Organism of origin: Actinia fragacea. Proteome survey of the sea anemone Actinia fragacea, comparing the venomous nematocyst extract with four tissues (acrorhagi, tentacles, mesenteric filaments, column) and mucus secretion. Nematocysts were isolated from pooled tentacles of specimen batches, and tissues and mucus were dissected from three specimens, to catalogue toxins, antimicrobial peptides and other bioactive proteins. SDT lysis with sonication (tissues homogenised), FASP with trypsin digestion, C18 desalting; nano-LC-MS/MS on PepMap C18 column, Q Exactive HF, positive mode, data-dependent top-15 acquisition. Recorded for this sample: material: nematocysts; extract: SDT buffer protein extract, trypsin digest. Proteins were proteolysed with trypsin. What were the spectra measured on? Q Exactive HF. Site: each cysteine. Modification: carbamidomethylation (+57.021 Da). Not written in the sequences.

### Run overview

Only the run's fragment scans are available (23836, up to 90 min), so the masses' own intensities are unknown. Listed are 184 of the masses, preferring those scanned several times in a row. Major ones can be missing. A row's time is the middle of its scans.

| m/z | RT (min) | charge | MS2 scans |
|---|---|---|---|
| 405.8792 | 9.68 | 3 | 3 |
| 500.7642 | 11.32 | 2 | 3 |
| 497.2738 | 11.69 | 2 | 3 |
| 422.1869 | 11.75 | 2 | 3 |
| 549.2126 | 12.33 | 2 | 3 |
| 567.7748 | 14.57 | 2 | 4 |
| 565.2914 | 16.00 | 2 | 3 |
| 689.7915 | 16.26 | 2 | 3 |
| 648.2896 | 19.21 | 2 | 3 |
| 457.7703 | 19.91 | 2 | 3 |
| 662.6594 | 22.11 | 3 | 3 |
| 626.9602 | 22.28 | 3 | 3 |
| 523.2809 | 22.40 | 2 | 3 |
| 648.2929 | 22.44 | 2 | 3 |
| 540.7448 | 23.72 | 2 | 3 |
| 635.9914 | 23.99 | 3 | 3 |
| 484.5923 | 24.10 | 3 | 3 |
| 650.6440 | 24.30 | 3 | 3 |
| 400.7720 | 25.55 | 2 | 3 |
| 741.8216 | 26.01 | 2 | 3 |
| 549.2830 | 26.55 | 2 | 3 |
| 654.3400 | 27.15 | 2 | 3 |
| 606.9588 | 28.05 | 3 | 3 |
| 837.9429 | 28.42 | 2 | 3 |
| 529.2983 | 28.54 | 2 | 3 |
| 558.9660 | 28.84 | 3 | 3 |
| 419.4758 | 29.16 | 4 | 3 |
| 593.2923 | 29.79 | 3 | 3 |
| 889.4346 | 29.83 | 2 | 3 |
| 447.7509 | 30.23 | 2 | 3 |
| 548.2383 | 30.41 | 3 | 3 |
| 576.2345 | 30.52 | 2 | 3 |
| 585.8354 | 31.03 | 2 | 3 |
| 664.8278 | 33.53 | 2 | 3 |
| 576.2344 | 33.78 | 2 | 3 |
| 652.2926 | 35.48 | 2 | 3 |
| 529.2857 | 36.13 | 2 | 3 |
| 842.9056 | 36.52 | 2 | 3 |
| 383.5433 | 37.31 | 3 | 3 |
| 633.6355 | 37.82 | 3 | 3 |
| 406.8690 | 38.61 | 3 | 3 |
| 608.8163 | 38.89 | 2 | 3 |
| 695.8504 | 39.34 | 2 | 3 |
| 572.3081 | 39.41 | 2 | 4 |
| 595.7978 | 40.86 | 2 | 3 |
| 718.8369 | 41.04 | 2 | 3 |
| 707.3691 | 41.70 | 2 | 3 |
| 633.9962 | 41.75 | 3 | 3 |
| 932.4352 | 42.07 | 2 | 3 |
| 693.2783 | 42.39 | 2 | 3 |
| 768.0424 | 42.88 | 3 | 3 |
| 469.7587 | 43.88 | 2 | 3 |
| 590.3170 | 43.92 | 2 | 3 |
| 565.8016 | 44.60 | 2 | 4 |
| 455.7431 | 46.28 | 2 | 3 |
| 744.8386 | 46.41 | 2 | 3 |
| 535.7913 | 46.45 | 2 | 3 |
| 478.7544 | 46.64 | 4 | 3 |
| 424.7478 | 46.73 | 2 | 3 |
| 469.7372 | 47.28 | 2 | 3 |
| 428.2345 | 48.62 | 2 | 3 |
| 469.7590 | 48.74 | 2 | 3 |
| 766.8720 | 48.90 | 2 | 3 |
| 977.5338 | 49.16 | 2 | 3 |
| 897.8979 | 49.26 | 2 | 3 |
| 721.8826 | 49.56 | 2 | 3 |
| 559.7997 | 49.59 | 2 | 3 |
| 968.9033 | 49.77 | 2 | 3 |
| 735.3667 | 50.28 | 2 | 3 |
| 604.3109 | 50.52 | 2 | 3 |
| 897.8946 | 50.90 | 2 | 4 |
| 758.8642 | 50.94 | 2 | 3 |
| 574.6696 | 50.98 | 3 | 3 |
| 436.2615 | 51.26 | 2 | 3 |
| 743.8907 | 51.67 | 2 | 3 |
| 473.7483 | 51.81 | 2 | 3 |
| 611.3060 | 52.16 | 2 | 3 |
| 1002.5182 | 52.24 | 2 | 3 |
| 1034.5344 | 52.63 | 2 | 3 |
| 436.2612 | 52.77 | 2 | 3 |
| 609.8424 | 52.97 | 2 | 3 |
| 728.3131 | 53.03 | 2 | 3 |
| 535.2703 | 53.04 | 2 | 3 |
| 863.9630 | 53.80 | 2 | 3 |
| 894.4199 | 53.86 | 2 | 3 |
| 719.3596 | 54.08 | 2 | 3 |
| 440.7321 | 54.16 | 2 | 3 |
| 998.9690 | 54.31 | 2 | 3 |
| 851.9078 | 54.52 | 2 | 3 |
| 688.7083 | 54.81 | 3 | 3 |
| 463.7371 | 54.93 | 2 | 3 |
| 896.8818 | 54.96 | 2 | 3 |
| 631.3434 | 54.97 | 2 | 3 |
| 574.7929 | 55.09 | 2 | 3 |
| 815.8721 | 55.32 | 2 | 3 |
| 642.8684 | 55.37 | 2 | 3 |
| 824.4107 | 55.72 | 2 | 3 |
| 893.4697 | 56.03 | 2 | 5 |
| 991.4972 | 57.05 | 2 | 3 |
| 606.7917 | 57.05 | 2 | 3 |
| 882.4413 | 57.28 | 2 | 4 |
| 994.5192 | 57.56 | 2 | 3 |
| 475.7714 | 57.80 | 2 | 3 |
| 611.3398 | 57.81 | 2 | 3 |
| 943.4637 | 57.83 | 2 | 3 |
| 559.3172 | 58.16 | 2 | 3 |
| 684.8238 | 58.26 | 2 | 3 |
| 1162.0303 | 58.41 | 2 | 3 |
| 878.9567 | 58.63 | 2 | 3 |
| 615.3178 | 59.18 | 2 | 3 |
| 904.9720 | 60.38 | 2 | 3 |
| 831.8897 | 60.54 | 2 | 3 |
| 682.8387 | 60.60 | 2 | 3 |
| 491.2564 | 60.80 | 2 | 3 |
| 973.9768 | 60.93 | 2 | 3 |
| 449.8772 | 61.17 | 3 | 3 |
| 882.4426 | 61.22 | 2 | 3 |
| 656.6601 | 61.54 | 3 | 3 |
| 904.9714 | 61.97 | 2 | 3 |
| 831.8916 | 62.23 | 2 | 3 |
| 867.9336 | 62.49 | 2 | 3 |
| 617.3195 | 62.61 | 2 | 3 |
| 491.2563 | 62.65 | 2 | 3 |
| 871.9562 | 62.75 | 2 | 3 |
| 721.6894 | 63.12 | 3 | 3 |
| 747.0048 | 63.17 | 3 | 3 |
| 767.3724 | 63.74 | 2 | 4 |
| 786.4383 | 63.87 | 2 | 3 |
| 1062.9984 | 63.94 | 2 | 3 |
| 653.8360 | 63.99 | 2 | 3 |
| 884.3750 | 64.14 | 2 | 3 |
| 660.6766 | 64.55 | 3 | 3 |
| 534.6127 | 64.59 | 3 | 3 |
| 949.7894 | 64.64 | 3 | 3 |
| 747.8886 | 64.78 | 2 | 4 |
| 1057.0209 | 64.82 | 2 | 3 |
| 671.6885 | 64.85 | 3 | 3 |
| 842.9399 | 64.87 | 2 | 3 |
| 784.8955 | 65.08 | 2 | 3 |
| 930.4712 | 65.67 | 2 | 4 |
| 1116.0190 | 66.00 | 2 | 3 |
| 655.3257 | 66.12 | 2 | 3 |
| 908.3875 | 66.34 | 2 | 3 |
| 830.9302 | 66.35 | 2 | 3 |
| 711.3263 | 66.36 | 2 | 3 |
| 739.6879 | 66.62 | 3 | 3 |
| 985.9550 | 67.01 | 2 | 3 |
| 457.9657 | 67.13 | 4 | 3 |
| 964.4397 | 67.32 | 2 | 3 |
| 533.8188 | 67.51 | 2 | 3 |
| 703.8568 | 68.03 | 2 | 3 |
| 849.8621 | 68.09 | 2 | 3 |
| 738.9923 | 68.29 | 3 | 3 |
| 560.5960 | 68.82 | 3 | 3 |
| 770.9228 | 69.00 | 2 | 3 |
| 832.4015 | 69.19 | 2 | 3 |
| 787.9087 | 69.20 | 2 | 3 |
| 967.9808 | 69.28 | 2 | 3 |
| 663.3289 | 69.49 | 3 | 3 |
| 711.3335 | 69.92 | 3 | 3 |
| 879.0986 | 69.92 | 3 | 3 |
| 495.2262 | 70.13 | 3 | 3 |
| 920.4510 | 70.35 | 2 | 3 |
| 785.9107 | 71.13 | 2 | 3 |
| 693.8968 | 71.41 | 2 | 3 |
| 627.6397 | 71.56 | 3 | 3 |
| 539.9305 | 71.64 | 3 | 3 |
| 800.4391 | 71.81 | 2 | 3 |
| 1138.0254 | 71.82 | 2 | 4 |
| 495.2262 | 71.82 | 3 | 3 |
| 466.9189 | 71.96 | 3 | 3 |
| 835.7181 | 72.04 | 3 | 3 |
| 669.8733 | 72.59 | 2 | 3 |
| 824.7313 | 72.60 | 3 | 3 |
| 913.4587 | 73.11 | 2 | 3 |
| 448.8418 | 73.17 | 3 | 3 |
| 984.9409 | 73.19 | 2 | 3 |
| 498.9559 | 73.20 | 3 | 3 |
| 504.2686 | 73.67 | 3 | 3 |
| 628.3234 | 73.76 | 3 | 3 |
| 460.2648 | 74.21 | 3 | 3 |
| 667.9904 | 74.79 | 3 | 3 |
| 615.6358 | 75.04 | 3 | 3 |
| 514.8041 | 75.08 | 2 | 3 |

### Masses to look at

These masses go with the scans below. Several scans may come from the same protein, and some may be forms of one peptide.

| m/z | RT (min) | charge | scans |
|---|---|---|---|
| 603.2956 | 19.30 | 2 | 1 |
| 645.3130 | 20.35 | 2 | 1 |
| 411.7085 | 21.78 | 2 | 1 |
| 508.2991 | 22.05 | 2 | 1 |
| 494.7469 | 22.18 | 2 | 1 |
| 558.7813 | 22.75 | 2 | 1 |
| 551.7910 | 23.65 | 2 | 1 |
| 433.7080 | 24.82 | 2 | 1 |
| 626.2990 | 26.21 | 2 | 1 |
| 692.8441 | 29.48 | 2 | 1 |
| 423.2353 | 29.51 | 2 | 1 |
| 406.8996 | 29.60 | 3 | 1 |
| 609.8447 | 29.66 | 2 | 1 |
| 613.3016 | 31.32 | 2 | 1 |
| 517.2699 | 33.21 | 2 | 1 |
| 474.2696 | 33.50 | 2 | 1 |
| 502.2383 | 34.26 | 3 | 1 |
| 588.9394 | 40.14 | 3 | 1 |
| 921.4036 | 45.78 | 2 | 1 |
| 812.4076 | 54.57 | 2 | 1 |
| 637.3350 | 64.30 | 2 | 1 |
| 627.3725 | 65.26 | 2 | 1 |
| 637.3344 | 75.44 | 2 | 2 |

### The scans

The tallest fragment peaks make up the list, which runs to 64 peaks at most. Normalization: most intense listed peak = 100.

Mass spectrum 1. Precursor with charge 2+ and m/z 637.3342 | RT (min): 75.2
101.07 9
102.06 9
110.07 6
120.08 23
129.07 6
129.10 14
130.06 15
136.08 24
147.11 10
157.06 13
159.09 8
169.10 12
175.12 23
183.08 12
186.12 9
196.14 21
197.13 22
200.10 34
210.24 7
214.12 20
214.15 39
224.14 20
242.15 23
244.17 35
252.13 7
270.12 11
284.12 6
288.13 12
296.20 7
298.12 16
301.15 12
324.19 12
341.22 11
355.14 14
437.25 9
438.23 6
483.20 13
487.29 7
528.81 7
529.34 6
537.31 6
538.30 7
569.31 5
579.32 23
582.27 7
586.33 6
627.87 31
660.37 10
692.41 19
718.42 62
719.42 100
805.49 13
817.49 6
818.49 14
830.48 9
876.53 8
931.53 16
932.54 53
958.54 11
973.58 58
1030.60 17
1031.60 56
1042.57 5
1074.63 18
What it could be:
- EWGAGLMATIPK [0.90]
Source protein: ADP-ribosylhydrolase ARH1 (LOC116298878, A0A6P8I7S4, Actinia tenebrosa)
Identified fragments: y(2) at 244.17; b(2)-H2O at 298.12; b(3)-H2O at 355.14; y(1)-H2O at 129.10; b(5)-H2O at 483.20; a(2) at 288.13; y(10) at 958.54; y(1) at 147.11; y(6) at 660.37; a(1) at 102.06; y(8) at 830.48; immonium W at 159.09; y(5) at 529.34
Likely co-fragmented peptide: QLVNVPSFIVR, charge 2, m/z 636.38; its peaks: y(1) at 175.12; b(2) at 242.15; b(3) at 341.22; y(6) at 718.42; y(7) at 817.49; y(8) at 931.53; y(9) at 1030.60

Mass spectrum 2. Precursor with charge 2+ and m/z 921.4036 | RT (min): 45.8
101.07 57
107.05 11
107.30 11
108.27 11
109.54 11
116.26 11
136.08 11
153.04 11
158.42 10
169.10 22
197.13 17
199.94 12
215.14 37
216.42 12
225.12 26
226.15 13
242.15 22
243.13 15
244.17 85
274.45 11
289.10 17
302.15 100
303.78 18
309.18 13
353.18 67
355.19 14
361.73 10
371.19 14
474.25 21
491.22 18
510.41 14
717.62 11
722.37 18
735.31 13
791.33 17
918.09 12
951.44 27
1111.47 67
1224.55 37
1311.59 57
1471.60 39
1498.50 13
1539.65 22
What it could be:
- ELQCSLCNDTFTEPK [0.99]
Source protein: Tripartite motif-containing protein 3-like isoform X1 (LOC116298170, A0A6P8I3I9, Actinia tenebrosa)
Identified fragments: y(2) at 244.17; b(3)-H2O at 353.18; y(9) at 1111.47; immonium Q at 101.07; y(11) at 1311.59; y(12) at 1471.60; a(2) at 215.14; y(10) at 1224.55; y(8) at 951.44; b(2)-H2O at 225.12; internal-LQ at 242.15; y(4) at 474.25; y(6) at 722.37; internal-QC at 289.10; y(13)-H2O++ at 791.33; b(2) at 243.13; y(3)-H2O at 355.19; b(3) at 371.19; y(2)-H2O at 226.15

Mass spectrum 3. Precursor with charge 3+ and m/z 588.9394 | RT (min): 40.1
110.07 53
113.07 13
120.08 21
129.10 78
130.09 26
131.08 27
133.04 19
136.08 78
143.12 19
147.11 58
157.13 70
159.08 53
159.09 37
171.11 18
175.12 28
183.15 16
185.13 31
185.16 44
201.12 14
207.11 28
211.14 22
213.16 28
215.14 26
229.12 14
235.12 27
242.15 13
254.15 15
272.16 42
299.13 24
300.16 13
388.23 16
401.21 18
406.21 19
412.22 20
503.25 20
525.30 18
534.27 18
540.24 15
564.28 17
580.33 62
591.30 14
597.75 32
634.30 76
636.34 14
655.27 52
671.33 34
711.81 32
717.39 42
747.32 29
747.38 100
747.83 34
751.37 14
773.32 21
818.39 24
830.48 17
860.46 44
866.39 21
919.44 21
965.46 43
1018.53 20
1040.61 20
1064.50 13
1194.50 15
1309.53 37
What it could be:
- TGIAIDDCTFHQCVK [0.99]
Source protein: AP-2 complex subunit mu-like (LOC116293887, A0A6P8HQ71, Actinia tenebrosa)
Identified fragments: y(1)-H2O at 129.10; y(1) at 147.11; immonium H at 110.07; b(2) at 159.08; y(10)++ at 655.27; b(3) at 272.16; y(10) at 1309.53; y(5) at 671.33; y(12)++ isotope at 747.83; y(9)++ at 597.75; y(11)++ at 711.81; y(12)++ at 747.32; a(2) at 131.08; y(1)-NH3 at 130.09; y(6) at 818.39; immonium F at 120.08; y(7) at 919.44; y(3) at 406.21; immonium C(cam) at 133.04; y(4) at 534.27; y(8)++ at 540.24; y(9) at 1194.50; b(3)-H2O at 254.15; internal-AID at 300.16; internal-GIA at 242.15
Likely co-fragmented peptide: VIVDDYGQIR, charge 2, m/z 589.31; its peaks: y(1) at 175.12; b(2) at 213.16; y(5) at 636.34; y(6) at 751.37; y(7) at 866.39; y(8) at 965.46

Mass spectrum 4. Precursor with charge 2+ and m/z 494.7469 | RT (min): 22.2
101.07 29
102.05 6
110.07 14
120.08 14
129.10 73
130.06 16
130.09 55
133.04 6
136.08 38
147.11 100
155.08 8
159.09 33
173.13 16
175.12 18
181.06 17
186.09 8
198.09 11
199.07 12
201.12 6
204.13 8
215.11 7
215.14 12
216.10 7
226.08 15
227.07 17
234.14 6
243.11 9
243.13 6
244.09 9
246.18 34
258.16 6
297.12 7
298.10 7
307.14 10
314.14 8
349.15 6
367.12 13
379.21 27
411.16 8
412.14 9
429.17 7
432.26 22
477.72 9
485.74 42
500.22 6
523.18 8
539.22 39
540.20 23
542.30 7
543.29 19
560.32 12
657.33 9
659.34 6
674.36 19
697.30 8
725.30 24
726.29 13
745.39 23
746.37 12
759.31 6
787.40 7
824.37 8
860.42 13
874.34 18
What it could be:
- QDANQWVK [0.99]
Source protein: Uncharacterized protein LOC116297801 (LOC116297801, A0A6P8I9V9, Actinia tenebrosa)
Identified fragments: y(1) at 147.11; y(1)-H2O at 129.10; y(1)-NH3 at 130.09; parent-H2O++ at 485.74; b(5)-H2O at 539.22; y(2) at 246.18; immonium W at 159.09; a(1) at 101.07; b(6)-H2O at 725.30; y(6) at 745.39; b(5)-NH3 at 540.20; y(3) at 432.26; y(5) at 674.36; y(4)-NH3 at 543.29; b(2)-NH3 at 227.07; b(2)-H2O at 226.08; b(6)-NH3 at 726.29; y(7) at 860.42; y(4) at 560.32; b(4)-NH3 at 412.14; y(5)-NH3 at 657.33; b(2) at 244.09; internal-NQ at 243.11; internal-AN at 186.09; b(7)-H2O at 824.37; b(4)-H2O at 411.16; internal-ANQ at 314.14; b(4) at 429.17; b(3)-NH3 at 298.10; a(2) at 216.10; b(3)-H2O at 297.12; y(4)-H2O at 542.30; internal-NQ-CO at 215.11; internal-ANQW at 500.22

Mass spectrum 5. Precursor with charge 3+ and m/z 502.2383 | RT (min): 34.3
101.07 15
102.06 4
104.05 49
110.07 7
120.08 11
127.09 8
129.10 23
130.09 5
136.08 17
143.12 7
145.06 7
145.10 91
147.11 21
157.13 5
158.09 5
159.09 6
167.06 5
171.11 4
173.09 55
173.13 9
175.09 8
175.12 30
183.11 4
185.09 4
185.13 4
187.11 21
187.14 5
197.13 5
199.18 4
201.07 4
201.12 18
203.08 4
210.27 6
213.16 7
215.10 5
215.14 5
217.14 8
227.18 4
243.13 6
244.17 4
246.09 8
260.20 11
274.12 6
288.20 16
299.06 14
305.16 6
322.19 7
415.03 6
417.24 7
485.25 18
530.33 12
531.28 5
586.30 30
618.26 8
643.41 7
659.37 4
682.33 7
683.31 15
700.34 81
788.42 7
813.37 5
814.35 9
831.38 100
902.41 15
What it could be: none found

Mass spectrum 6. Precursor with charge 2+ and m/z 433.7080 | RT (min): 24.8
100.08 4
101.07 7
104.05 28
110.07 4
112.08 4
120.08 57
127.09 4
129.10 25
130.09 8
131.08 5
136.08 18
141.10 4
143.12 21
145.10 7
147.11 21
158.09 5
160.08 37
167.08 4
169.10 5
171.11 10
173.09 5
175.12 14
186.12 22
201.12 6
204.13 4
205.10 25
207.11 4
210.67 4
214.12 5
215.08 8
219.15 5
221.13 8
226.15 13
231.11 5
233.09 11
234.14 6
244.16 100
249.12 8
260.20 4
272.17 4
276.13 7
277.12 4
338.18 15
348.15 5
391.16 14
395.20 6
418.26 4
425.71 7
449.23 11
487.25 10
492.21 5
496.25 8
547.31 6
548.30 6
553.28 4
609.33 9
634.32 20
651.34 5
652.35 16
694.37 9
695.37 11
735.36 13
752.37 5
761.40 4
What it could be:
- MTFGADPK [0.99]
Source protein: THAP domain-containing protein 4-like (LOC116291169, A0A6P8HNA9, Actinia tenebrosa)
Identified fragments: y(2) at 244.16; immonium F at 120.08; immonium M at 104.05; a(2) at 205.10; y(1)-H2O at 129.10; y(1) at 147.11; y(6) at 634.32; internal-FGAD at 391.16; y(7) at 735.36; y(2)-H2O at 226.15; b(2) at 233.09; y(5) at 487.25; b(2)-H2O at 215.08; internal-TF-CO at 221.13; y(1)-NH3 at 130.09; internal-TF at 249.12; internal-FGA at 276.13; internal-TF-H2O at 231.11

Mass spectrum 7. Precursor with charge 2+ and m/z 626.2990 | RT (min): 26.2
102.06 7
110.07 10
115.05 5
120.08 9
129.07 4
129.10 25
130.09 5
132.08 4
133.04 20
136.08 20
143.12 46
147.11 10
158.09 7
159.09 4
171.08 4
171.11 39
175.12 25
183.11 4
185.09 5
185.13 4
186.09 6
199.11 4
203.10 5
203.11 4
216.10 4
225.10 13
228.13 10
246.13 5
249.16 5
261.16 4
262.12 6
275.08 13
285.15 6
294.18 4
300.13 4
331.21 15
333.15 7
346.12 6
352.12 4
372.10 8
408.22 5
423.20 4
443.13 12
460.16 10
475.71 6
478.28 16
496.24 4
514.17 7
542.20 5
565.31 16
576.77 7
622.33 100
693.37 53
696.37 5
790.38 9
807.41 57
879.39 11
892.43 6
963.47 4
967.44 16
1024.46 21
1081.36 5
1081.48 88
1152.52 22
What it could be:
- VAGGCNAGSFGVR [0.99]
Source protein: Uncharacterized protein LOC116287769 isoform X1 (LOC116287769, A0A6P8HCR1, Actinia tenebrosa)
Identified fragments: y(6) at 622.33; y(11) at 1081.48; y(8) at 807.41; y(7) at 693.37; a(2) at 143.12; b(2) at 171.11; y(1) at 175.12; y(12) at 1152.52; y(10) at 1024.46; immonium C(cam) at 133.04; y(4) at 478.28; y(5) at 565.31; y(9) at 967.44; y(3) at 331.21; internal-CN at 275.08; b(3) at 228.13; immonium F at 120.08; y(8)-NH3 at 790.38; y(1)-NH3 at 158.09; y(12)++ at 576.77; b(4) at 285.15; internal-NA at 186.09; internal-CNA at 346.12; y(9)-NH3++ at 475.71; internal-GG at 115.05; b(6)-NH3 at 542.20; internal-AGS at 216.10; internal-AG at 129.07

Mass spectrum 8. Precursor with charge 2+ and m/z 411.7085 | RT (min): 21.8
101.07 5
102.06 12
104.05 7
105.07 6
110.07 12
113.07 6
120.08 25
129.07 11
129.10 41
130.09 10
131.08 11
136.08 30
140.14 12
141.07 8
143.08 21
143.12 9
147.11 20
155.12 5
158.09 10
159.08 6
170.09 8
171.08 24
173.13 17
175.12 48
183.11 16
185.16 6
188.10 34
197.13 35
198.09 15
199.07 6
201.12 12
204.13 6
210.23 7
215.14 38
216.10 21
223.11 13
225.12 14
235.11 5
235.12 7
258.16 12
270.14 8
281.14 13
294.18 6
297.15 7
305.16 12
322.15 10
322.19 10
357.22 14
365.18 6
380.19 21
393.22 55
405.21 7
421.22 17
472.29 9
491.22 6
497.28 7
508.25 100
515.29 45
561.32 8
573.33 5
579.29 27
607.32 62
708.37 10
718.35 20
What it could be:
- NTVDAFR [0.99]
Source protein: AP-2 complex subunit mu-like (LOC116293887, A0A6P8HQ71, Actinia tenebrosa)
Identified fragments: y(4) at 508.25; y(5) at 607.32; y(3) at 393.22; y(1) at 175.12; a(2) at 188.10; immonium F at 120.08; b(2) at 216.10; b(2)-H2O at 198.09; y(2)-NH3 at 305.16; y(2) at 322.19; y(1)-NH3 at 158.09; y(6) at 708.37; b(3)-H2O at 297.15; b(2)-NH3 at 199.07; y(4)-NH3 at 491.22

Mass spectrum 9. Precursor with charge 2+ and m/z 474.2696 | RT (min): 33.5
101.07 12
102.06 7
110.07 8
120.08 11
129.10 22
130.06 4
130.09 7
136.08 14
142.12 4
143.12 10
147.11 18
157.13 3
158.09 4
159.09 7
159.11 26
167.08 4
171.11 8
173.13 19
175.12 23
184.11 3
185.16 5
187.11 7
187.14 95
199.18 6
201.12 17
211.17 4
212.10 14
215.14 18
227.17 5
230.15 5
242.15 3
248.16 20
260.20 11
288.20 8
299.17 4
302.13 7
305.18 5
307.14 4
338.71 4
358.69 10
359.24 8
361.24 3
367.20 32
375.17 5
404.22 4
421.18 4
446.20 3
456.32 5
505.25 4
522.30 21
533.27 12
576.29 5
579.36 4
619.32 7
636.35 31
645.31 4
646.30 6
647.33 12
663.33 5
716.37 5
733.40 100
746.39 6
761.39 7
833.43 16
What it could be:
- TIPNYAIR [0.99]
Source protein: Uncharacterized protein LOC116297801 (LOC116297801, A0A6P8I9V9, Actinia tenebrosa)
Identified fragments: y(6) at 733.40; a(2) at 187.14; y(6)++ at 367.20; y(5) at 636.35; y(1) at 175.12; y(4) at 522.30; b(2) at 215.14; internal-PN at 212.10; immonium Y at 136.08; y(6)-NH3++ at 358.69; y(2) at 288.20; y(3) at 359.24; y(5)-NH3 at 619.32; internal-PNY at 375.17; y(6)-NH3 at 716.37; y(1)-NH3 at 158.09; internal-PNYA at 446.20; internal-PN-CO at 184.11

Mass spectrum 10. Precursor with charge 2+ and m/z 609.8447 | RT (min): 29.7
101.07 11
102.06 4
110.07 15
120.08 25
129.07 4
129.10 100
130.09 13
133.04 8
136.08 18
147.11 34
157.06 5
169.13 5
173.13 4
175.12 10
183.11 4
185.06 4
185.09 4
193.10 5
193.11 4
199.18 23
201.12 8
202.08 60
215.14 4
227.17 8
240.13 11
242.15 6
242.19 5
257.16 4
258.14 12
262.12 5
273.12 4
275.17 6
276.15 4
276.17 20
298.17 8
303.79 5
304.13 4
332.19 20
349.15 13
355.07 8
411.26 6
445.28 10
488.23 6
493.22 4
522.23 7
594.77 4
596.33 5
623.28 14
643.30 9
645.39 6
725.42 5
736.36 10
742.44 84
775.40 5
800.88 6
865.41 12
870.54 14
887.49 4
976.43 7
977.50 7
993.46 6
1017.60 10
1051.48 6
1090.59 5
What it could be:
- SNFKPSILGQK [0.99]
Source protein: AP-2 complex subunit mu-like (LOC116293887, A0A6P8HQ71, Actinia tenebrosa)
Identified fragments: y(1)-H2O at 129.10; y(7) at 742.44; b(2) at 202.08; y(1) at 147.11; immonium F at 120.08; internal-IL-CO at 199.18; y(3) at 332.19; internal-FK at 276.17; y(8) at 870.54; y(1)-NH3 at 130.09; b(3) at 349.15; y(2)-NH3 at 258.14; immonium Q at 101.07; y(9) at 1017.60; y(4) at 445.28; internal-PSI at 298.17; internal-SI at 201.12; internal-IL at 227.17; y(6) at 645.39; y(2) at 275.17; internal-PSIL at 411.26; internal-PSILGQ at 596.33; internal-NF at 262.12; y(7)-NH3 at 725.42; internal-SI-CO at 173.13; b(2)-NH3 at 185.06; internal-PS at 185.09; internal-SI-H2O at 183.11; y(2)-H2O at 257.16

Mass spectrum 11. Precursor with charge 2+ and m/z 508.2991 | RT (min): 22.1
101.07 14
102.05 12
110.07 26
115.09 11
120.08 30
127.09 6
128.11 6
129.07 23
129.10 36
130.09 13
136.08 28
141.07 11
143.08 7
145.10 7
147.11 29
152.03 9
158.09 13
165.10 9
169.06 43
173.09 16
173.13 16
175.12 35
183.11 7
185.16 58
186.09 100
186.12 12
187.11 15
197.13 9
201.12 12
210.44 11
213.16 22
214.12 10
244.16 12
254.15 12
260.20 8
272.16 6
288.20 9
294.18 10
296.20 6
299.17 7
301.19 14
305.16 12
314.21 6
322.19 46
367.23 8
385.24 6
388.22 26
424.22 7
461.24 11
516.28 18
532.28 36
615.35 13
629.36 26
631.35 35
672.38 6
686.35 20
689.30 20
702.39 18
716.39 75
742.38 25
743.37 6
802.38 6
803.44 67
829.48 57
What it could be:
- LVTAVATQGR [0.99]
Source protein: Uncharacterized protein LOC116297801 (LOC116297801, A0A6P8I9V9, Actinia tenebrosa)
Identified fragments: y(8) at 803.44; a(2) at 185.16; y(5) at 532.28; y(6) at 631.35; y(1) at 175.12; b(2) at 213.16; y(7) at 702.39; immonium Q at 101.07; y(1)-NH3 at 158.09; internal-VTA-H2O at 254.15; y(4) at 461.24; b(4)-H2O at 367.23; b(3)-H2O at 296.20; b(3) at 314.21; b(4) at 385.24; internal-VTA at 272.16
Likely co-fragmented peptide: GQLSIQSGPK, charge 2, m/z 507.78; its peaks: y(1) at 147.11; b(2) at 186.09; y(2) at 244.16; b(3) at 299.17; y(3) at 301.19; y(4) at 388.22; y(5) at 516.28; y(6) at 629.36; y(7) at 716.39; y(8) at 829.48

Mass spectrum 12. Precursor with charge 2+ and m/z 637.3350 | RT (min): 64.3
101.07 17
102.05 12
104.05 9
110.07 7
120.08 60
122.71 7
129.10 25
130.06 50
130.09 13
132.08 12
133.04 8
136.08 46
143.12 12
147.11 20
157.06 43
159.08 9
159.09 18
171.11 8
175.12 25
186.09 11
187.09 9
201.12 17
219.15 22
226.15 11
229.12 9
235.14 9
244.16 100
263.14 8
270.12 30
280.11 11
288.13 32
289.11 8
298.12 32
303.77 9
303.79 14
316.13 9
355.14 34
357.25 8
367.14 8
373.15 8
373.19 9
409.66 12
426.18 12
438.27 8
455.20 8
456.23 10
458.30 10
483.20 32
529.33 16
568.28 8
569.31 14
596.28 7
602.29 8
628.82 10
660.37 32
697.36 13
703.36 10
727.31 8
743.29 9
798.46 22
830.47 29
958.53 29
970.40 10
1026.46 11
The same precursor as scan 1, but 11 min earlier. The peaks in common include scan 1's y(1), y(2), y(5), y(6), y(8) and y(10).
What it could be:
- EWGAGLMATIPK [0.99]
Source protein: ADP-ribosylhydrolase ARH1 (LOC116298878, A0A6P8I7S4, Actinia tenebrosa)
Identified fragments: y(2) at 244.16; b(3)-H2O at 355.14; b(5)-H2O at 483.20; b(2)-H2O at 298.12; y(6) at 660.37; a(2) at 288.13; y(8) at 830.47; y(10) at 958.53; y(1)-H2O at 129.10; y(1) at 147.11; immonium W at 159.09; y(5) at 529.33; y(1)-NH3 at 130.09; internal-GL-CO at 143.12; b(4)-H2O at 426.18; a(1) at 102.05; y(2)-H2O at 226.15; internal-GAG at 186.09; parent-NH3++ at 628.82; y(4) at 458.30; immonium M at 104.05; b(2) at 316.13; internal-AGLM at 373.19; internal-GL at 171.11; b(3) at 373.15; y(3) at 357.25; b(7)-H2O at 727.31; b(6)-H2O at 596.28

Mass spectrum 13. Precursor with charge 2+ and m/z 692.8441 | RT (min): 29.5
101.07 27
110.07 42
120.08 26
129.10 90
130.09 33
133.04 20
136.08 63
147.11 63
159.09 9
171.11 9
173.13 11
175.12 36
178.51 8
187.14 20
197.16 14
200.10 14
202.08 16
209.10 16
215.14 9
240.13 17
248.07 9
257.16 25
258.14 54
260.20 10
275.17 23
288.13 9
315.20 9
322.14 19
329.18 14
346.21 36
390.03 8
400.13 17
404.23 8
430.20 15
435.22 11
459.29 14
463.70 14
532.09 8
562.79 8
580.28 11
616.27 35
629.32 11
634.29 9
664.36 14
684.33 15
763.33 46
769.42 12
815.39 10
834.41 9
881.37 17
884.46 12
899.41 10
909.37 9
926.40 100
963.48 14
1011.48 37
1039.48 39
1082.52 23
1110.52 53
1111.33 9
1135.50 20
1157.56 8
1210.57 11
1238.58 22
What it could be:
- SRADADFYIAQK [0.99]
Source protein: Erlin-1-like (LOC116289434, A0A6P8HAS1, Actinia tenebrosa)
Identified fragments: b(8) at 926.40; y(1)-H2O at 129.10; immonium Y at 136.08; y(1) at 147.11; y(2)-NH3 at 258.14; b(10) at 1110.52; b(7) at 763.33; b(9) at 1039.48; a(9) at 1011.48; y(3) at 346.21; b(6) at 616.27; y(1)-NH3 at 130.09; immonium Q at 101.07; immonium F at 120.08; y(2)-H2O at 257.16; a(10) at 1082.52; y(2) at 275.17; b(11) at 1238.58; b(4) at 430.20; parent-NH3++ at 684.33; y(4) at 459.29; b(8)++ at 463.70; y(3)-NH3 at 329.18; internal-AQ at 200.10; y(6) at 769.42; a(11) at 1210.57; b(8)-NH3 at 909.37

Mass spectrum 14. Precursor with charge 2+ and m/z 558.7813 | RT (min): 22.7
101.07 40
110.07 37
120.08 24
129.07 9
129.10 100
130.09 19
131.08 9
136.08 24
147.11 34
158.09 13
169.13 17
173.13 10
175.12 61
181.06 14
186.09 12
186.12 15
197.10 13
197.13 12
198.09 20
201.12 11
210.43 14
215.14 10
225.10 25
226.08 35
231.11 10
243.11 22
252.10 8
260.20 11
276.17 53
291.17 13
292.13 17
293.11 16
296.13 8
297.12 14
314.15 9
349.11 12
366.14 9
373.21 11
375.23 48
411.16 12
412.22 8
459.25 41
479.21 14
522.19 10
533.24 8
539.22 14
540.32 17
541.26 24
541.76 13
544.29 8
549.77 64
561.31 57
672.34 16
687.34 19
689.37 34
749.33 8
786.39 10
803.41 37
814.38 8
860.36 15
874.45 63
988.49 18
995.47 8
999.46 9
What it could be:
- QNANQWVTR [0.99]
Source protein: Uncharacterized protein LOC116297801 (LOC116297801, A0A6P8I9V9, Actinia tenebrosa)
Identified fragments: parent-H2O++ at 549.77; y(7) at 874.45; y(1) at 175.12; y(4) at 561.31; y(2) at 276.17; y(3) at 375.23; a(1) at 101.07; y(6) at 803.41; b(2)-NH3 at 226.08; y(5) at 689.37; b(2)-H2O at 225.10; b(2) at 243.11; y(8) at 988.49; y(5)-NH3 at 672.34; b(3)-NH3 at 297.12; b(5)-NH3 at 539.22; y(1)-NH3 at 158.09; internal-NA at 186.09; b(4)-NH3 at 411.16; internal-VT at 201.12; internal-VT-CO at 173.13; y(6)-NH3 at 786.39; b(3) at 314.15; y(4)-NH3 at 544.29; b(3)-H2O at 296.13

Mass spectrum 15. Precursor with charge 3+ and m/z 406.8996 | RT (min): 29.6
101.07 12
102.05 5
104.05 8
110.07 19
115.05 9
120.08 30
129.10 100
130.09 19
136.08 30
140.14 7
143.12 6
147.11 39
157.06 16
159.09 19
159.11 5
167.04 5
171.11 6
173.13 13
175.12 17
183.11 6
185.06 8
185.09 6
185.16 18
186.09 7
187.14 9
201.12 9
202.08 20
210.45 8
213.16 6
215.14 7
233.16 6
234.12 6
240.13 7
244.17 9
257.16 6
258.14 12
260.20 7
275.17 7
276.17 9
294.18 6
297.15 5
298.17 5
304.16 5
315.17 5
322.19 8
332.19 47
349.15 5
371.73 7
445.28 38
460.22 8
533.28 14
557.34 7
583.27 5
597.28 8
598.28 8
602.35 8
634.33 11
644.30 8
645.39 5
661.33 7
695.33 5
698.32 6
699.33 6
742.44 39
Same neutral mass as scan 10, at another charge and at about the same time. Recurring here: scan 10's b(2), b(3), y(1), y(2), y(3), y(4), y(6) and y(7).
What it could be:
- SNFKPSILGQK [0.99]
Source protein: AP-2 complex subunit mu-like (LOC116293887, A0A6P8HQ71, Actinia tenebrosa)
Identified fragments: y(1)-H2O at 129.10; y(3) at 332.19; y(1) at 147.11; y(7) at 742.44; y(4) at 445.28; immonium F at 120.08; b(2) at 202.08; y(1)-NH3 at 130.09; immonium Q at 101.07; y(2)-NH3 at 258.14; b(6)-NH3 at 644.30; b(4)-NH3 at 460.22; b(2)-NH3 at 185.06; y(7)++ at 371.73; y(2) at 275.17; b(6) at 661.33; y(2)-H2O at 257.16; y(6) at 645.39; b(3) at 349.15; internal-PSI at 298.17; y(3)-NH3 at 315.17

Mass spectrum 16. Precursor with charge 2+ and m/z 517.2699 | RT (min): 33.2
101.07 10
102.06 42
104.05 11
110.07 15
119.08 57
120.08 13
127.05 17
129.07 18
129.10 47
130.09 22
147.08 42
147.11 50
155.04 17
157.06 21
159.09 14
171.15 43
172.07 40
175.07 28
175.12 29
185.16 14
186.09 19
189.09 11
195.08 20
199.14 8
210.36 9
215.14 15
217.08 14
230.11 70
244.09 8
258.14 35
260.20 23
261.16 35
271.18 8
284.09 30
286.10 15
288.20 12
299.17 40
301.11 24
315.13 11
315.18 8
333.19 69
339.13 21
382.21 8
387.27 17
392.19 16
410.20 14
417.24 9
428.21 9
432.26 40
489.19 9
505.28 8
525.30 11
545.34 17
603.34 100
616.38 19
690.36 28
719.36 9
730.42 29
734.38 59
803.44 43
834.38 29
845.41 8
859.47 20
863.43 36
What it could be:
- SSENAIVWK [0.99]
Source protein: AP-2 complex subunit mu-like (LOC116293887, A0A6P8HQ71, Actinia tenebrosa)
Identified fragments: y(2) at 333.19; y(1) at 147.11; y(1)-H2O at 129.10; immonium E at 102.06; a(2) at 147.08; y(3) at 432.26; internal-NAI at 299.17; y(6) at 730.42; b(2) at 175.07; y(1)-NH3 at 130.09; b(2)-H2O at 157.06; y(7) at 859.47; y(5) at 616.38; y(4) at 545.34; b(3)-H2O at 286.10; immonium W at 159.09; internal-ENA at 315.13; b(5) at 489.19; internal-ENAI at 428.21; y(2)-H2O at 315.18
Likely co-fragmented peptide: TQLGQLMNK, charge 2, m/z 516.78; its peaks: b(2) at 230.11; y(2) at 261.16; y(3) at 392.19; y(4) at 505.28; y(6) at 690.36; y(7) at 803.44

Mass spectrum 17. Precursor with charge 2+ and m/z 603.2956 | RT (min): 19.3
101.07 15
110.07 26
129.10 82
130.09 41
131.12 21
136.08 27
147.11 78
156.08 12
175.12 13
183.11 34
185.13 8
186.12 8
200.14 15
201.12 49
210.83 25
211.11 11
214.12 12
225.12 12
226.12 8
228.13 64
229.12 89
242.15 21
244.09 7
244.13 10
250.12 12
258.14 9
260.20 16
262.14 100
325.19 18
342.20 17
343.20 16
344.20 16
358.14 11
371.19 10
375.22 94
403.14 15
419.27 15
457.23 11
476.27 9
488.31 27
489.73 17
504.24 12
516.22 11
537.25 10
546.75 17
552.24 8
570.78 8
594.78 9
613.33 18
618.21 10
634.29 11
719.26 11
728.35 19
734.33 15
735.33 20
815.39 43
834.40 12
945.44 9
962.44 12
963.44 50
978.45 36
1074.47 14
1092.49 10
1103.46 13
What it could be:
- LNYSDHDTIK [0.99]
Source protein: AP-2 complex subunit mu-like (LOC116293887, A0A6P8HQ71, Actinia tenebrosa)
Identified fragments: y(1)-H2O at 129.10; y(1) at 147.11; b(2) at 228.13; y(7) at 815.39; y(1)-NH3 at 130.09; y(8) at 978.45; immonium Y at 136.08; immonium H at 110.07; y(6) at 728.35; y(5) at 613.33; y(8)++ at 489.73; y(9)++ at 546.75; y(2) at 260.20; a(2) at 200.14; y(9)-H2O at 1074.47; b(2)-NH3 at 211.11; y(9) at 1092.49; y(4) at 476.27; parent-NH3++ at 594.78

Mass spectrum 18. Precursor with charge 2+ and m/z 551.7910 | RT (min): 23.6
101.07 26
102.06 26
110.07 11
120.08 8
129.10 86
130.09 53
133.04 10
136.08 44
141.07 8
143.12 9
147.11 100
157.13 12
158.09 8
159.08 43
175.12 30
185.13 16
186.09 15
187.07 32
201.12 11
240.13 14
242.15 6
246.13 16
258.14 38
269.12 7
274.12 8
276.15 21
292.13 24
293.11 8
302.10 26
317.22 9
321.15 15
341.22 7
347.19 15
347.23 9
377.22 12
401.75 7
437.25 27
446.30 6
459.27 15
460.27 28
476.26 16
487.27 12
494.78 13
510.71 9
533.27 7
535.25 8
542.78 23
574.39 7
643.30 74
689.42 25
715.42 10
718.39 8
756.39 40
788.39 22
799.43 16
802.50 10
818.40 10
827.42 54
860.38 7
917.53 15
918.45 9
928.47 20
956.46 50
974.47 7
What it could be:
- ERLEDLAEK [0.99]
Source protein: ADP-ribosylhydrolase ARH1 (LOC116298878, A0A6P8I7S4, Actinia tenebrosa)
Identified fragments: y(1) at 147.11; y(1)-H2O at 129.10; b(5) at 643.30; b(7) at 827.42; y(1)-NH3 at 130.09; b(8) at 956.46; b(6) at 756.39; y(2)-H2O at 258.14; y(4) at 460.27; a(1) at 102.06; parent-H2O++ at 542.78; y(2) at 276.15; a(8) at 928.47; internal-LA at 185.13; a(7) at 799.43; y(3) at 347.19; internal-LA-CO at 157.13; y(8)++ at 487.27; b(2)-NH3 at 269.12

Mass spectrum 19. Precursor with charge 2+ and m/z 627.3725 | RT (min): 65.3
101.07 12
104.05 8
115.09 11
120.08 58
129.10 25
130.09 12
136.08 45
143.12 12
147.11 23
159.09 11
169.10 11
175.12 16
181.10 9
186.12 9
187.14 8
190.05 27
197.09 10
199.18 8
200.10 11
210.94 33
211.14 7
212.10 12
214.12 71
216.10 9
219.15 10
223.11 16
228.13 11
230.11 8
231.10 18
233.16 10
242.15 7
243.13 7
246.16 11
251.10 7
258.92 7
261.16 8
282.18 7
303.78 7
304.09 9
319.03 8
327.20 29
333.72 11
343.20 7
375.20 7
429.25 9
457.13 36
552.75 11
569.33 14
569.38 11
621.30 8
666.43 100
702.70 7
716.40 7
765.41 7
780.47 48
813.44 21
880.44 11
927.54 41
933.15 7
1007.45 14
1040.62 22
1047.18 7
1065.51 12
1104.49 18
What it could be:
- VNLFNPPIIAR [0.99]
Source protein: Uncharacterized protein LOC116297801 (LOC116297801, A0A6P8I9V9, Actinia tenebrosa)
Identified fragments: y(6) at 666.43; b(2) at 214.12; immonium F at 120.08; y(7) at 780.47; y(8) at 927.54; b(3) at 327.20; y(9) at 1040.62; y(1) at 175.12; internal-NP at 212.10; y(6)++ at 333.72; y(2) at 246.16; internal-NL at 228.13; y(5) at 569.38; internal-LF-CO at 233.16; b(2)-NH3 at 197.09; a(2) at 186.12; internal-LF at 261.16; internal-NLF at 375.20; internal-PI at 211.14

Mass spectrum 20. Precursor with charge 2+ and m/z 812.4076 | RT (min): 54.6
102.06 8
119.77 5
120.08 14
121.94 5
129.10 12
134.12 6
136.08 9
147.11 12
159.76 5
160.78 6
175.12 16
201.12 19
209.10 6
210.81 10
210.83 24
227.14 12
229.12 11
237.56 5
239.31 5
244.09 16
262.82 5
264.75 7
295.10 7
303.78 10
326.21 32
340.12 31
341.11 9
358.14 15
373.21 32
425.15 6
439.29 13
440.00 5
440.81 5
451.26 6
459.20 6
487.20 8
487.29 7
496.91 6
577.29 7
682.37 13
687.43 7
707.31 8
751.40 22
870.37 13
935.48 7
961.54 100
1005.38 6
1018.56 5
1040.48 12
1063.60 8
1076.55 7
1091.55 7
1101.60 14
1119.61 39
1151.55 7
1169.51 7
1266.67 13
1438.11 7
What it could be:
- ENNFGTPITAQYIR [0.98]
Source protein: Uncharacterized protein LOC116297801 (LOC116297801, A0A6P8I9V9, Actinia tenebrosa)
Identified fragments: y(8) at 961.54; y(10) at 1119.61; b(3)-H2O at 340.12; y(6) at 751.40; y(1) at 175.12; b(2) at 244.09; b(3) at 358.14; immonium F at 120.08; y(10)-H2O at 1101.60; y(11) at 1266.67; immonium Y at 136.08; b(3)-NH3 at 341.11; a(1) at 102.06; y(3) at 451.26

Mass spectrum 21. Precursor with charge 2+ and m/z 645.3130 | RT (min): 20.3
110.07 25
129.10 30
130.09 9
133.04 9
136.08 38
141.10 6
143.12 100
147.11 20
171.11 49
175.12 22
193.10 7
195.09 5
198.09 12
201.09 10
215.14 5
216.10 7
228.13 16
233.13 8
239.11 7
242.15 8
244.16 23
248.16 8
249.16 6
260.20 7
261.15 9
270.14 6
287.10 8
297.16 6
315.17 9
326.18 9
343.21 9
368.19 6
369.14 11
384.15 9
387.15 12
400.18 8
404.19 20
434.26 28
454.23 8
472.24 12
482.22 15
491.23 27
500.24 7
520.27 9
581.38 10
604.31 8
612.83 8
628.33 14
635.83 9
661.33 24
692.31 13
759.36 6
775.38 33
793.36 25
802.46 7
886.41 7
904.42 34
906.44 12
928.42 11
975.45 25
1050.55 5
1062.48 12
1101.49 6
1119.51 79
What it could be:
- AVGSAENGLSCPK [0.99]
Source protein: Ficolin-2-like (LOC116295107, A0A6P8I1D3, Actinia tenebrosa)
Identified fragments: a(2) at 143.12; y(11) at 1119.51; b(2) at 171.11; y(8) at 904.42; y(7) at 775.38; y(1)-H2O at 129.10; y(4) at 491.23; y(9) at 975.45; y(6) at 661.33; y(2) at 244.16; y(1) at 147.11; y(3) at 404.19; b(3) at 228.13; internal-GSA-H2O at 198.09; y(10) at 1062.48; internal-AE at 201.09; y(1)-NH3 at 130.09; b(4) at 315.17; immonium C(cam) at 133.04; y(5) at 604.31; internal-GSA at 216.10; y(11)-H2O at 1101.49; b(4)-H2O at 297.16; b(5)-H2O at 368.19

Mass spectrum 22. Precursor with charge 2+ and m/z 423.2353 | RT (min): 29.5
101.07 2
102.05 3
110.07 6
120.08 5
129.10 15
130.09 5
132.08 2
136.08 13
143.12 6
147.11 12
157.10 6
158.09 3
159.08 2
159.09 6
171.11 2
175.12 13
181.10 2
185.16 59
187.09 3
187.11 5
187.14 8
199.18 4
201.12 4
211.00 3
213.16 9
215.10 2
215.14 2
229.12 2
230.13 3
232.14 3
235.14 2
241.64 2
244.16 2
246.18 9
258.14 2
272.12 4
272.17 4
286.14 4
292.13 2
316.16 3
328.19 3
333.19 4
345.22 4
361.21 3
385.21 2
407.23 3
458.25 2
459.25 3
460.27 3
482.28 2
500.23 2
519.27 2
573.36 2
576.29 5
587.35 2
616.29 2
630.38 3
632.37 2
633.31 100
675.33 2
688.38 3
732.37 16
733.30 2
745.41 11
What it could be:
- LVGGWSAR [0.99]
Source protein: Uncharacterized protein LOC116297801 (LOC116297801, A0A6P8I9V9, Actinia tenebrosa)
Identified fragments: y(6) at 633.31; a(2) at 185.16; y(7) at 732.37; y(1) at 175.12; b(2) at 213.16; immonium W at 159.09; y(5) at 576.29; y(3) at 333.19; y(3)-NH3 at 316.16; y(1)-NH3 at 158.09; y(4) at 519.27; y(6)-NH3 at 616.29; internal-SA at 159.08
Likely co-fragmented peptide: VGDIVDVK, charge 2, m/z 422.74; its peaks: y(1) at 147.11; b(2) at 157.10; y(2) at 246.18; b(3) at 272.12; y(3) at 361.21; b(4) at 385.21; y(4) at 460.27; y(5) at 573.36; y(6) at 688.38; y(7) at 745.41

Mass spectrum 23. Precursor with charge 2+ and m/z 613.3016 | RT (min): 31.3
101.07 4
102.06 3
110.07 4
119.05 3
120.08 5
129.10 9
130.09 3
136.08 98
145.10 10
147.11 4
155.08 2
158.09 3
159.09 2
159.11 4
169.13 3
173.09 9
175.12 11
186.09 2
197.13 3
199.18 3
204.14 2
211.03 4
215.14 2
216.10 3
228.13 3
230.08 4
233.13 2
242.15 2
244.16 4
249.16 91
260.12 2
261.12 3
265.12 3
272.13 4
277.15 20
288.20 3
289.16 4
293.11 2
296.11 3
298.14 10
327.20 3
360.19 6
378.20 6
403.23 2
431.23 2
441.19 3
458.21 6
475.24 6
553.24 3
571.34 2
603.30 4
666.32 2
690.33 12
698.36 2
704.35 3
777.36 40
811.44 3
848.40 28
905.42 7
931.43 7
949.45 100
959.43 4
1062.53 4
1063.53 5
What it could be:
- YITASSQWNR [0.99]
Source protein: Uncharacterized protein LOC116297801 (LOC116297801, A0A6P8I9V9, Actinia tenebrosa)
Identified fragments: y(8) at 949.45; immonium Y at 136.08; a(2) at 249.16; y(6) at 777.36; y(7) at 848.40; b(2) at 277.15; y(5) at 690.33; y(1) at 175.12; internal-TA-CO at 145.10; internal-TA at 173.09; y(8)-H2O at 931.43; b(3) at 378.20; b(3)-H2O at 360.19; y(3) at 475.24; y(3)-NH3 at 458.21; y(2)-NH3 at 272.13; immonium Q at 101.07; y(4) at 603.30; y(9) at 1062.53; y(2) at 289.16; internal-IT-H2O at 197.13; internal-SQ at 216.10; y(1)-NH3 at 158.09; internal-IT at 215.14; internal-TA-H2O at 155.08; b(4)-H2O at 431.23; internal-TAS at 260.12; immonium W at 159.09

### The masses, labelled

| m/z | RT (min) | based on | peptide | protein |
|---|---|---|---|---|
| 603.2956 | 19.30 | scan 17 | LNYSDHDTIK | AP-2 complex subunit mu-like (A0A6P8HQ71) |
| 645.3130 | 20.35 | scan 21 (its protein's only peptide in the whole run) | AVGSAENGLSCPK | Ficolin-2-like (A0A6P8I1D3) (rests on one peptide) |
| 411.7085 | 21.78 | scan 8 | NTVDAFR | AP-2 complex subunit mu-like (A0A6P8HQ71) |
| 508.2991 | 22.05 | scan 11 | LVTAVATQGR | Uncharacterized protein LOC116297801 (A0A6P8I9V9) |
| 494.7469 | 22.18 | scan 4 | QDANQWVK | Uncharacterized protein LOC116297801 (A0A6P8I9V9) |
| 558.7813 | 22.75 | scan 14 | QNANQWVTR | Uncharacterized protein LOC116297801 (A0A6P8I9V9) |
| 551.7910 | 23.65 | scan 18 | ERLEDLAEK | ADP-ribosylhydrolase ARH1 (A0A6P8I7S4) |
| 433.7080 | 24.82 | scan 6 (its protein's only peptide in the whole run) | MTFGADPK | THAP domain-containing protein 4-like (A0A6P8HNA9) (rests on one peptide) |
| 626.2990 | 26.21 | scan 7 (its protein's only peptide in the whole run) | VAGGCNAGSFGVR | Uncharacterized protein LOC116287769 isoform X1 (A0A6P8HCR1) (rests on one peptide) |
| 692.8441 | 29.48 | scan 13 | SRADADFYIAQK | Erlin-1-like (A0A6P8HAS1) |
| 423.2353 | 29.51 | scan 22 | LVGGWSAR | Uncharacterized protein LOC116297801 (A0A6P8I9V9) |
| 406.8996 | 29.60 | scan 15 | SNFKPSILGQK | AP-2 complex subunit mu-like (A0A6P8HQ71) |
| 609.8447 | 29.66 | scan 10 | SNFKPSILGQK | AP-2 complex subunit mu-like (A0A6P8HQ71) |
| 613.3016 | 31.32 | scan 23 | YITASSQWNR | Uncharacterized protein LOC116297801 (A0A6P8I9V9) |
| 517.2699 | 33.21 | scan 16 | SSENAIVWK | AP-2 complex subunit mu-like (A0A6P8HQ71) |
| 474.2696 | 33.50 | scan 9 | TIPNYAIR | Uncharacterized protein LOC116297801 (A0A6P8I9V9) |
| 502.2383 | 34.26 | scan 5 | unknown | - |
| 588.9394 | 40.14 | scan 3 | TGIAIDDCTFHQCVK | AP-2 complex subunit mu-like (A0A6P8HQ71) |
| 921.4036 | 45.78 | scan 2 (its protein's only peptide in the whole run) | ELQCSLCNDTFTEPK | Tripartite motif-containing protein 3-like isoform X1 (A0A6P8I3I9) (rests on one peptide) |
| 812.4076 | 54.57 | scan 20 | ENNFGTPITAQYIR | Uncharacterized protein LOC116297801 (A0A6P8I9V9) |
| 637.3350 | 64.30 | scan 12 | EWGAGLMATIPK | ADP-ribosylhydrolase ARH1 (A0A6P8I7S4) |
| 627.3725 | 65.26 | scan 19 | VNLFNPPIIAR | Uncharacterized protein LOC116297801 (A0A6P8I9V9) |
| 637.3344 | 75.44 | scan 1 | EWGAGLMATIPK | ADP-ribosylhydrolase ARH1 (A0A6P8I7S4) |

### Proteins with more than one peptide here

- Scans 1, 12 and 18: 2 peptides of ADP-ribosylhydrolase ARH1 (LOC116298878, A0A6P8I7S4, Actinia tenebrosa). These scans cover residues 191-202 and 336-344 of its 353 residues.
- Scans 3, 8, 10, 15, 16 and 17: 5 peptides of AP-2 complex subunit mu-like (LOC116293887, A0A6P8HQ71, Actinia tenebrosa). These scans cover residues 27-33, 247-261, 317-327, 354-362 and 419-428 of its 443 residues.
- Scans 4, 9, 11, 14, 19, 20, 22 and 23: 8 peptides of Uncharacterized protein LOC116297801 (LOC116297801, A0A6P8I9V9, Actinia tenebrosa). These scans cover residues 68-75, 257-264, 665-674, 815-822, 1031-1049, 2019-2029 and 2647-2660 of its 6219 residues.